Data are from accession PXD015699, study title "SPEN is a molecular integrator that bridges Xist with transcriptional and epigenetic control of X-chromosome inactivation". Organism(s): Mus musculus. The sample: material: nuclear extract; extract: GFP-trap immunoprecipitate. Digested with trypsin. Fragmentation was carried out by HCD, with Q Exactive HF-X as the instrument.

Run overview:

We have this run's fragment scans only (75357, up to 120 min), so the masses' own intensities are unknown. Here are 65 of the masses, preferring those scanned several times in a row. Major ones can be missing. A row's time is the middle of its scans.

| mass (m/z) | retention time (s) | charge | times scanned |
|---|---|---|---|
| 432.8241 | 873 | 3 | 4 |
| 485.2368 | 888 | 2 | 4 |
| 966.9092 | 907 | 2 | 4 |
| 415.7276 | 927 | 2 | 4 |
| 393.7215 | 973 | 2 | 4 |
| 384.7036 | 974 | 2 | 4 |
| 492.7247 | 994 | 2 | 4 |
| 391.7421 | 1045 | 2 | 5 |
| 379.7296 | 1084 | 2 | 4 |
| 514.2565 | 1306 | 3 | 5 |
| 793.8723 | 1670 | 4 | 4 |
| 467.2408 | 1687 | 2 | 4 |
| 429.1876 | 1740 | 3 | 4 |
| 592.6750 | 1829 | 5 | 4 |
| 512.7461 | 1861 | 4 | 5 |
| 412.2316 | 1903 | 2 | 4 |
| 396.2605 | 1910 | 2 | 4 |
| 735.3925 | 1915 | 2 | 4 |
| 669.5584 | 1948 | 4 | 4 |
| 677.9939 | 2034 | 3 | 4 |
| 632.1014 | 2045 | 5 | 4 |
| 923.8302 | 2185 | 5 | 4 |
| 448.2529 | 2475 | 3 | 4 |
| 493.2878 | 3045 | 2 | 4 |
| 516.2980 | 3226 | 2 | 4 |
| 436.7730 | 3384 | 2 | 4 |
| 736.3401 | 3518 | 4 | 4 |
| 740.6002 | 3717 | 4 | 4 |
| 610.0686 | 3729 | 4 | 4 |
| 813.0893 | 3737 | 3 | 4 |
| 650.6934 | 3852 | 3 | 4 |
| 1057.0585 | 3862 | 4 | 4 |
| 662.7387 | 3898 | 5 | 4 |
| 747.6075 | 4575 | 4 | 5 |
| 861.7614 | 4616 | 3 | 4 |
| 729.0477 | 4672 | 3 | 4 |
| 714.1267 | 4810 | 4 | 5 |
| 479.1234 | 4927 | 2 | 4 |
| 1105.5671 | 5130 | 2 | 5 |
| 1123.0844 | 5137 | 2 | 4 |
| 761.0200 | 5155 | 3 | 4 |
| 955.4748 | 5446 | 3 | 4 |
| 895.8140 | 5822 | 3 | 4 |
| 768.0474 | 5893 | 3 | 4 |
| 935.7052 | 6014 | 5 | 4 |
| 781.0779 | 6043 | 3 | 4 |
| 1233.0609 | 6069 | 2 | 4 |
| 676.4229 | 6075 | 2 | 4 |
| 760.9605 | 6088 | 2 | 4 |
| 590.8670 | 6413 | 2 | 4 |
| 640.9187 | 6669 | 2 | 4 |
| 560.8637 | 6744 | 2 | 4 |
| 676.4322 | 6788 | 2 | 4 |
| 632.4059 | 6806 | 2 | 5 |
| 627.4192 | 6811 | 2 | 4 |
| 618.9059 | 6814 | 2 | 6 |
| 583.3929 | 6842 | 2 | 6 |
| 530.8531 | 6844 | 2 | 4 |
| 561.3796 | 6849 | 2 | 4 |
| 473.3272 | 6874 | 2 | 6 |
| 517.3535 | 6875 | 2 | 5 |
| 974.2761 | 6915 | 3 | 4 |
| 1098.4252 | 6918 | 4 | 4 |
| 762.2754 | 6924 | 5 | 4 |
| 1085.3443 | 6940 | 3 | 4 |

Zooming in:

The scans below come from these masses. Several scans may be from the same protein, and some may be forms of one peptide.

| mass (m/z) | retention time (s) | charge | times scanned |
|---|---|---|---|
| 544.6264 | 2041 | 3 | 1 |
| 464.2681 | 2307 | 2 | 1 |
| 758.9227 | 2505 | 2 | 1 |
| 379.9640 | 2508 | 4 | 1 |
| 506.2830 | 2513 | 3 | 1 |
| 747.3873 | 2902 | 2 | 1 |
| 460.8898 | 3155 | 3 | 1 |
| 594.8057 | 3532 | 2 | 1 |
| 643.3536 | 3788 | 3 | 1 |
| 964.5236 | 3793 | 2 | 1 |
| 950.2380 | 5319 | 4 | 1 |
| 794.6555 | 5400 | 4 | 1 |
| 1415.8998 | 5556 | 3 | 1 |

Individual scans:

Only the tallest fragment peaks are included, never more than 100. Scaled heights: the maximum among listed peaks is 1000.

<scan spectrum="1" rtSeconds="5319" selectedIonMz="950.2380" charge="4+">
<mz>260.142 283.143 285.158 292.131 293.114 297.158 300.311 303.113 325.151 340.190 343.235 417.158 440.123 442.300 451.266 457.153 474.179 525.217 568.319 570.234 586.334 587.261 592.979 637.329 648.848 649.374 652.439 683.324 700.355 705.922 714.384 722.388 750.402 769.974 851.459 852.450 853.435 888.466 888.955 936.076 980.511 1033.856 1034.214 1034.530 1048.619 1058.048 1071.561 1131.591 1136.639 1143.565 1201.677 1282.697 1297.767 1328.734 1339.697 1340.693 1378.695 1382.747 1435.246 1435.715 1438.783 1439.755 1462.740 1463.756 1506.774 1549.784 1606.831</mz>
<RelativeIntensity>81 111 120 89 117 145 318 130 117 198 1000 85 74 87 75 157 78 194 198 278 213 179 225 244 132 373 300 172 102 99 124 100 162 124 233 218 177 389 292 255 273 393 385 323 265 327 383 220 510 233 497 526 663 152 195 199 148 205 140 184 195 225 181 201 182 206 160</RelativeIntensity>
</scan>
Peak annotations: NGL internal 285.158, b3 303.113, y3 343.235, b4 417.158, y4 442.300, b5-NH3 457.153, b5 474.179, b6-NH3 570.234, b6 587.261, y12++ 649.374, y6 652.439, b7-NH3 683.324, b7 700.355, y13++ 705.922, y14++ 769.974, y21++ 1136.639, y23++ 1282.697, y12 1297.767, y25++ 1382.747, y27++ 1462.740, y29++ 1549.784
Potential peptides:
1. NMGNGLLSSGCSLYESSDLSLMKLPHSNPLPLVPVK (highly likely)
Probably co-isolated: MKDYDELLKYYELYETIGTGGFAK, 3+, precursor 949.80. Ions: b2 260.142, y7 637.329, y9 851.459, y10 980.511, y11 1143.565

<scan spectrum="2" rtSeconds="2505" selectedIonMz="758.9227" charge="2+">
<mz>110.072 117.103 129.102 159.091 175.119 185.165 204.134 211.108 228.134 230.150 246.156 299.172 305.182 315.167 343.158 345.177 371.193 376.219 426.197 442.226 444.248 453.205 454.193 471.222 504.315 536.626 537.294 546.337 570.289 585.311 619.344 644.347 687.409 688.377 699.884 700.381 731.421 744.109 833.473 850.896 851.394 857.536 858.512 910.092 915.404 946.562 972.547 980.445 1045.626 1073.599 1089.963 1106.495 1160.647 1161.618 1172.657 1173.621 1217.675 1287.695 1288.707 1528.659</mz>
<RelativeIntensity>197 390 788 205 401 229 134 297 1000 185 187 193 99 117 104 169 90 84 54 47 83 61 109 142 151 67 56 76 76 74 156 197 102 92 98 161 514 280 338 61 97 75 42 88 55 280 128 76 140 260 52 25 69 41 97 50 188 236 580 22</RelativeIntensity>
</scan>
Peak annotations: y1-H2O 129.102, y2 204.134, b2-NH3 211.108, b2 228.134, b3 299.172, y3 305.182, DKA internal 315.167, y4 376.219, b5-H2O 453.205, b5-NH3 454.193, b5 471.222, y5 504.315, b6 570.289, y6 619.344, y14-H2O++ 699.884, y14-NH3++ 700.381, y8 833.473, y9 946.562, y10 1045.626, y11 1160.647, y12 1217.675, y13 1288.707
Potential peptides:
1. VQAGDVITIDKATGK picked at isotope +1 (highly likely)
Probably co-isolated: TKDVTDDVKNIIR, 2+, precursor 758.92. Ions: y1 175.119, b2 230.150, b3 345.177, b4 444.248, y8 972.547, y9 1073.599, y10 1172.657, y11 1287.695

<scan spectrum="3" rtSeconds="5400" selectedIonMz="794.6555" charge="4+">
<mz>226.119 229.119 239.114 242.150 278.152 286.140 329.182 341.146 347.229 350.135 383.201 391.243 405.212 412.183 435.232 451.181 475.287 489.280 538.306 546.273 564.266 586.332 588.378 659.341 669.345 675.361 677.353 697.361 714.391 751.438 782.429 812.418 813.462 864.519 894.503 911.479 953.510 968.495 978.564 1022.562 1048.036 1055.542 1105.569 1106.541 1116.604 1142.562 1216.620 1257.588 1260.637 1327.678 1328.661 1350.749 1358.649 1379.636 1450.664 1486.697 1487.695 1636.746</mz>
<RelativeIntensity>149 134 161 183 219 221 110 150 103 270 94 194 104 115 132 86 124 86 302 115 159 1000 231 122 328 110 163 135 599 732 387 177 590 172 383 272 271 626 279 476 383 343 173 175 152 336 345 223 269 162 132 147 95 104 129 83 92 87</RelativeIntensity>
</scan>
Peak annotations: QLS internal 329.182, y3 347.229, SFD internal 350.135, YLQ internal 405.212, TSFD internal 451.181, y4 475.287, b5 564.266, y5 588.378, b6-H2O 659.341, b6 677.353, y6 751.438, b15++ 812.418, y7 864.519, y18-H2O++ 968.495, y8 978.564
Potential peptides:
1. LTSFDIPATYLTGDKTDSEAANIYLQLSK (highly likely)
Probably co-isolated: GLDPERIIGATDSSGELMFLMK, 3+, precursor 794.07. Ions: y2 278.152, b3 286.140, y4 538.306, y5 669.345, y6 782.429, b8 894.503, y7 911.479, b10 1022.562, y10 1142.562, y11 1257.588, y14 1486.697

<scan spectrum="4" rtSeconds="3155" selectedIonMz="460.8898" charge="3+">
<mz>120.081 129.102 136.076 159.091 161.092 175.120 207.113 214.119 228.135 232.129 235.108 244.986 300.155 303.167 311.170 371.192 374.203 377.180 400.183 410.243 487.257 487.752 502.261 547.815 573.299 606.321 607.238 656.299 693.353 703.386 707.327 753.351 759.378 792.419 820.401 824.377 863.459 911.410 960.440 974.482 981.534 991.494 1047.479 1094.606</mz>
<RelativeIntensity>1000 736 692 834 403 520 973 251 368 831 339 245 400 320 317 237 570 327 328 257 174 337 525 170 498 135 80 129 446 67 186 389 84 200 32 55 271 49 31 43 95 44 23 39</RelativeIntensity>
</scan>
Peak annotations: imm(F) 120.081, imm(W) 159.091, y1 175.120, a2 207.113, b2 235.108, y6-H2O++ 371.192, y4 502.261, y5 573.299, y6 759.378, y8 960.440, y9 1047.479
Potential peptides:
1. SFVSSNWAETPR (almost certain)
Probably co-isolated: KKPAGPSVSELIVQAVSSSKER, 5+, precursor 460.26. Ions: y5 606.321, y6 693.353, y7 792.419, y8 863.459, b10 981.534

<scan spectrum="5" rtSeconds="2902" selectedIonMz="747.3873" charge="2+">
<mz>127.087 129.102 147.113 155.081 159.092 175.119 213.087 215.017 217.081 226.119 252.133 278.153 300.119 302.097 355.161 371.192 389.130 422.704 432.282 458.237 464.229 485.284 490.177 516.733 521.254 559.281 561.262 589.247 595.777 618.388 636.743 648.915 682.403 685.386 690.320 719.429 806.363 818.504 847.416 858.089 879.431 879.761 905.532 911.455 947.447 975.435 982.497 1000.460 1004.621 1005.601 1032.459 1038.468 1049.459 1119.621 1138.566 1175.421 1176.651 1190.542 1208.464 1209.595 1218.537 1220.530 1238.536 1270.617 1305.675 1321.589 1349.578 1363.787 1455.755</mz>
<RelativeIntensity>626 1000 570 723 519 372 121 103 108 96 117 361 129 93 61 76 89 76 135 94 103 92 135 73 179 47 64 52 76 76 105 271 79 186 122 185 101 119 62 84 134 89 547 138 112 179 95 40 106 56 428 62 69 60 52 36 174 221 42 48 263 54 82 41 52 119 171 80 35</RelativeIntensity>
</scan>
Peak annotations: y1-H2O 129.102, y1 147.113, b3-H2O 300.119, y4 432.282, b5 490.177, b6 589.247, y6 618.388, y7 719.429, y8 818.504, y9 905.532, y11 1119.621, y12 1176.651, y13 1305.675
Potential peptides:
1. TSEGDVSVTSVSVVK (almost certain)
Probably co-isolated: TRAETMGPMGWMK, 2+, precursor 748.35. Ions: y2 278.153, b4 458.237, y4 521.254, b5 559.281, b6 690.320, b9 975.435, b10 1032.459, b11 1218.537, y11 1238.536, b12 1349.578

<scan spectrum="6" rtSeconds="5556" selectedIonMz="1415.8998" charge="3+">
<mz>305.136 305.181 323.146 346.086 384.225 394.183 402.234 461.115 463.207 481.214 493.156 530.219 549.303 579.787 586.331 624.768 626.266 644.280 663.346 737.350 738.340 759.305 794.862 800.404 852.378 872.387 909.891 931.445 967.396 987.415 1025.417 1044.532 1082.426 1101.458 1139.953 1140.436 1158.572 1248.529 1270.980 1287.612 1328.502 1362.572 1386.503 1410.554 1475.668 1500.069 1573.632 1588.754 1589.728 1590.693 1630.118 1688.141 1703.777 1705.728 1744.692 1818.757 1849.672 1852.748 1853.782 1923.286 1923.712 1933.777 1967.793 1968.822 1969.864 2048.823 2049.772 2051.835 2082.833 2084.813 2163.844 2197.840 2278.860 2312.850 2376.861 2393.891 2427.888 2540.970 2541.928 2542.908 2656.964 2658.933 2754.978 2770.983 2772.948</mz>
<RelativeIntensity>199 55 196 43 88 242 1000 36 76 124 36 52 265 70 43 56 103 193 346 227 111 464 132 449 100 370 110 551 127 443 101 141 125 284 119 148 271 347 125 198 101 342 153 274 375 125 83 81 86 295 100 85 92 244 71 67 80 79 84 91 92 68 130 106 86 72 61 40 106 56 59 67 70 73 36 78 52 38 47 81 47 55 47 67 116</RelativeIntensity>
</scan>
Peak annotations: b3-H2O 305.136, y3 305.181, b3 323.146, DDD internal 346.086, y4-H2O 384.225, b4 394.183, y4 402.234, DDDD internal 461.115, b5-H2O 463.207, b5 481.214, DDFD internal 493.156, MHNF internal 530.219, y5 549.303, y10++ 579.787, b11++ 624.768, b6-H2O 626.266, b6 644.280, y6 663.346, y12++ 737.350, b13++ 738.340, b7 759.305, y13++ 794.862, y7 800.404, y14++ 852.378, b8 872.387, y15++ 909.891, y8 931.445, y16++ 967.396, b9 987.415, y9 1044.532, y18++ 1082.426, b10 1101.458, y19++ 1139.953, y10 1158.572, b11 1248.529, y21++ 1270.980, y11 1287.612, y22++ 1328.502, b12 1362.572, b13 1475.668, b14-NH3 1573.632, b14 1590.693, y27++ 1630.118, b15 1705.728, y15 1818.757, b16 1852.748, y16 1933.777, b17 1967.793, y17 2048.823, b18 2082.833, y18 2163.844, b19 2197.840, y19 2278.860, b20 2312.850, y20-NH3 2376.861, y20 2393.891, b21 2427.888, y21 2540.970, b22 2542.908, b24-H2O 2754.978, y23 2770.983, b24 2772.948
Potential peptides:
1. HGQASYDIDNFNIDDFDDDDDDDDWENIMHNFPASK (almost certain)

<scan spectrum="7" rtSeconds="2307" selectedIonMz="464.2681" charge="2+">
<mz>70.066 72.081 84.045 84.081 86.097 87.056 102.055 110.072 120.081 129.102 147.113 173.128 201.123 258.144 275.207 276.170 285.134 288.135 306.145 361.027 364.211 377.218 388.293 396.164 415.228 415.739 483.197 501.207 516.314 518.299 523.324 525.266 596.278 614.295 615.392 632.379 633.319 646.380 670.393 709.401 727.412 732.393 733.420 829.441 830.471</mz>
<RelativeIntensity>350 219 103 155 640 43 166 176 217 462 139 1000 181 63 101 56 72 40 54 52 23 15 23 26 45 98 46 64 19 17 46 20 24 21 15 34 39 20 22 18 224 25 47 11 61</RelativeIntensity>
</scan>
Peak annotations: imm(K-NH3) 84.081, imm(L/I) 86.097, imm(F) 120.081, y1-H2O 129.102, y1 147.113, a2 173.128, b2 201.123, b3 258.144, y2 275.207, FK internal 276.170, GFT-H2O internal 288.135, GFT internal 306.145, y6++ 364.211, TFK internal 377.218, y4 523.324, y5 670.393, y6-H2O 709.401, y6 727.412
Potential peptides:
1. SLGFTFKK (almost certain)
Probably co-isolated: HFESLEEELKK, 3+, precursor 463.57. Ions: b2 285.134, y3 388.293, b4 501.207, b5 614.295, y5 646.380

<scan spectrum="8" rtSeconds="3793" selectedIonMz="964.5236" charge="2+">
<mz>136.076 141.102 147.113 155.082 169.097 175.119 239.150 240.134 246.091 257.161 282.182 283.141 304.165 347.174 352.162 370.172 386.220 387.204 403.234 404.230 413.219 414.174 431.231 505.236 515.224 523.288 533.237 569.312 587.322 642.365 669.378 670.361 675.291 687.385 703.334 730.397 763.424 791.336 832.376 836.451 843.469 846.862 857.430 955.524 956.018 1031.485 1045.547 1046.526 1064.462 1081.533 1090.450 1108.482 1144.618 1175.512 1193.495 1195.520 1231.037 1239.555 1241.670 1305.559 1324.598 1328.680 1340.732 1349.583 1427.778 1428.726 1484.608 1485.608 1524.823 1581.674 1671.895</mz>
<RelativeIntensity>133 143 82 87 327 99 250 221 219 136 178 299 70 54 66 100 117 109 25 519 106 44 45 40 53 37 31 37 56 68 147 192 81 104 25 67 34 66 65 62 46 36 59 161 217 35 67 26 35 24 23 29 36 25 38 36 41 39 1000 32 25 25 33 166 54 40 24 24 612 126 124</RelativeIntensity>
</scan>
Peak annotations: y1 175.119, b2-H2O 239.150, b2-NH3 240.134, b2 257.161, ANP internal 283.141, y3 386.220, b3-NH3 387.204, b3 404.230, FPSV internal 431.231, b6-H2O 669.378, b6-NH3 670.361, b6 687.385, y16++ 836.451, y8 843.469, precursor-H2O++ 955.524, precursor-NH3++ 956.018, y10 1045.547, y11 1144.618, y12 1241.670, y13 1340.732, y14 1427.778, y15 1524.823, y16 1671.895
Potential peptides:
1. QKFPSVPVMALTATANPR (almost certain)

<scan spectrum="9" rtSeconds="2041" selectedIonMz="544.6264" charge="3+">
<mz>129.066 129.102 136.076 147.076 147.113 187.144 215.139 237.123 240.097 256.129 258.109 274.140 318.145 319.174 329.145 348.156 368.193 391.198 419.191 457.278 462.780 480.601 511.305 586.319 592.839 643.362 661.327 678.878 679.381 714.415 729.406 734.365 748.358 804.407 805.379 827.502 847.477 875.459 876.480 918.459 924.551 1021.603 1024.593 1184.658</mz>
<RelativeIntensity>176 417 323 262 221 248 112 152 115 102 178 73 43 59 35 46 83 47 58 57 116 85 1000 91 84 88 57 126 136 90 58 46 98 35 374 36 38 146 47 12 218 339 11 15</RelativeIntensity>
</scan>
Peak annotations: y1-H2O 129.102, imm(Y) 136.076, a2 147.076, y1 147.113, TAT-H2O internal 256.129, b3-H2O 258.109, TAT internal 274.140, b4-H2O 329.145, y5 457.278, y9++ 462.780, y10++ 511.305, y6 586.319, y11++ 592.839, y12++ 643.362, y13++ 678.878, y13++ M+1 679.381, y7 714.415, y14++ 729.406, b8 805.379, y8 827.502, b9 918.459, y9 924.551, y10 1021.603, y11 1184.658
Potential peptides:
1. SSTATYPPIKEGGPVK (almost certain)

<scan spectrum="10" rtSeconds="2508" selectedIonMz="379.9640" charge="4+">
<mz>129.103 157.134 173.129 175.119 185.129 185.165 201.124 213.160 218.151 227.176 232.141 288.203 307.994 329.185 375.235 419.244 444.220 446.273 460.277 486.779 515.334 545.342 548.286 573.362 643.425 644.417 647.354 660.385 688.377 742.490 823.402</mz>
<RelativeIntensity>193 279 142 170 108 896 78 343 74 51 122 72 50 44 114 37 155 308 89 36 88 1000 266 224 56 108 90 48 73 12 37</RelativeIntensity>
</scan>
Peak annotations: y1 175.119, y2 288.203, y8++ 486.779, y4 515.334, y5 643.425, y6 742.490
Potential peptides:
1. TKDVTDDVKNIIR (highly likely)

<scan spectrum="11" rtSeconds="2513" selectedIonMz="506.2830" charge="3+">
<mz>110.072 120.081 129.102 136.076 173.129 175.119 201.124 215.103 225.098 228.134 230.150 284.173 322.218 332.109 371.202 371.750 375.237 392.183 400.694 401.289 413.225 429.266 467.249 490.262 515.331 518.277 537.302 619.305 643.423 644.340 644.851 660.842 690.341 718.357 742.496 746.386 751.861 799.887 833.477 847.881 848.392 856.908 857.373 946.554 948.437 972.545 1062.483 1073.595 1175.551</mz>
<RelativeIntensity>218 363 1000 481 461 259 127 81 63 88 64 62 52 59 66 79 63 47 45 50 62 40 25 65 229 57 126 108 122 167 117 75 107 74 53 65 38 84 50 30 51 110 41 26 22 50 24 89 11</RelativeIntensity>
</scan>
Same neutral mass as scan 10, in a different charge state and at about the same time. The peaks in common include that scan's y1, y4, y5 and y6.
Peak annotations: y1 175.119, b2 230.150, y5++ 322.218, TDD internal 332.109, y6++ 371.750, y3 401.289, y7++ 429.266, y4 515.331, y9++ 537.302, y5 643.423, y11++ 644.340, y6 742.496, y8 972.545, y9 1073.595
Potential peptides:
1. TKDVTDDVKNIIR (almost certain)

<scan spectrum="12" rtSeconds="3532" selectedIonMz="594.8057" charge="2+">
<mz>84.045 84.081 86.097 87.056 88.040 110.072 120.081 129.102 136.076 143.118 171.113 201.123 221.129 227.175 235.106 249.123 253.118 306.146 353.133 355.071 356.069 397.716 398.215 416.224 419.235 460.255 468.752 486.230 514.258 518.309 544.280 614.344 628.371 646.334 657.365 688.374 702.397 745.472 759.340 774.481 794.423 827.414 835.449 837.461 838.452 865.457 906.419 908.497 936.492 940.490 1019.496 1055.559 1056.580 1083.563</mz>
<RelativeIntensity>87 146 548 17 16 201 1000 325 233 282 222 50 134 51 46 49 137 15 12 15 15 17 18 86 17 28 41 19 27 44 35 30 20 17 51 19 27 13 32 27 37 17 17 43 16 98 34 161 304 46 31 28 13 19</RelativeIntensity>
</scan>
Peak annotations: imm(L/I) 86.097, y1-H2O 88.040, imm(F) 120.081, imm(Y) 136.076, a2 221.129, y2-H2O 235.106, b2 249.123, y2 253.118, y3-H2O 306.146, b8++ 468.752, b4 518.309, y9++ 544.280, b6 702.397, a7 837.461, b7 865.457, a8 908.497, b8 936.492, y8 940.490, b9 1083.563
Potential peptides:
1. TFLRPSYAFS (almost certain)

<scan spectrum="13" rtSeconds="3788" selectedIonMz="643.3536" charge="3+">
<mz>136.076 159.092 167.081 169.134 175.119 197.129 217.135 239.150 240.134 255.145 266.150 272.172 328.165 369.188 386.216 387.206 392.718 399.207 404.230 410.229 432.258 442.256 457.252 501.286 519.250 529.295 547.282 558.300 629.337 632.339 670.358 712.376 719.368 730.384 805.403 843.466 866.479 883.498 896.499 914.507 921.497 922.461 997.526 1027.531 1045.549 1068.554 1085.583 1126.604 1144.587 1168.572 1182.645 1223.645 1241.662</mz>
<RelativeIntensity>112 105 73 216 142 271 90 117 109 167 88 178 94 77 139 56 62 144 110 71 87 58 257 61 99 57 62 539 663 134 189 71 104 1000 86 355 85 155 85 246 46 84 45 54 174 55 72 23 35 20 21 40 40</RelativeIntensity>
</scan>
Same neutral mass as scan 8, in a different charge state and at about the same time. Recurring here: scan 8's b3, y1, y3, y8, y10 and y12.
Peak annotations: VP-CO internal 169.134, y1 175.119, VP internal 197.129, b2-H2O 239.150, b2-NH3 240.134, y2-NH3 255.145, y2 272.172, y3-NH3 369.188, y3 386.216, b3-NH3 387.206, b7++ 392.718, PVMA internal 399.207, b3 404.230, b8++ 442.256, y4 457.252, b4 501.286, y5 558.300, y6 629.337, b6-NH3 670.358, y7-H2O 712.376, y7 730.384, y8 843.466, b8-NH3 866.479, b8 883.498, y9-H2O 896.499, y9 914.507, b9-NH3 997.526, y10-H2O 1027.531, y10 1045.549, b10-NH3 1068.554, b10 1085.583, y11-H2O 1126.604, y12 1241.662
Potential peptides:
1. QKFPSVPVMALTATANPR (almost certain)

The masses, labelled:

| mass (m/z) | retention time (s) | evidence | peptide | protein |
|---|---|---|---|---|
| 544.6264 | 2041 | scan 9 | SSTATYPPIKEGGPVK | Blm |
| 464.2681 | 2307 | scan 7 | SLGFTFKK | Blm |
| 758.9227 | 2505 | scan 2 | VQAGDVITIDKATGK picked at isotope +1 | Ruvbl2 |
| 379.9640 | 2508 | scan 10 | TKDVTDDVKNIIR | Blm |
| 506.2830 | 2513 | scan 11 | TKDVTDDVKNIIR | Blm |
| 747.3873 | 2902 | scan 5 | TSEGDVSVTSVSVVK | Blm |
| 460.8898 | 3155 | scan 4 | SFVSSNWAETPR | Blm |
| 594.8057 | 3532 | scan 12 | TFLRPSYAFS | Blm |
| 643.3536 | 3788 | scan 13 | QKFPSVPVMALTATANPR | Blm |
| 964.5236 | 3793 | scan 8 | QKFPSVPVMALTATANPR | Blm |
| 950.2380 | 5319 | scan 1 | NMGNGLLSSGCSLYESSDLSLMKLPHSNPLPLVPVK | Prdm1 |
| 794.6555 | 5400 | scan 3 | LTSFDIPATYLTGDKTDSEAANIYLQLSK | Blm |
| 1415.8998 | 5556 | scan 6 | HGQASYDIDNFNIDDFDDDDDDDDWENIMHNFPASK | Blm |

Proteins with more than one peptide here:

- Scans 3, 4, 5, 6, 7, 8, 9, 10, 11, 12 and 13: 9 peptides of RecQ-like DNA helicase BLM (Blm, O88700). These scans cover residues 32-39, 41-55, 504-515, 551-602, 735-763, 827-844, 1082-1094 and 1407-1416 of its 1416 residues.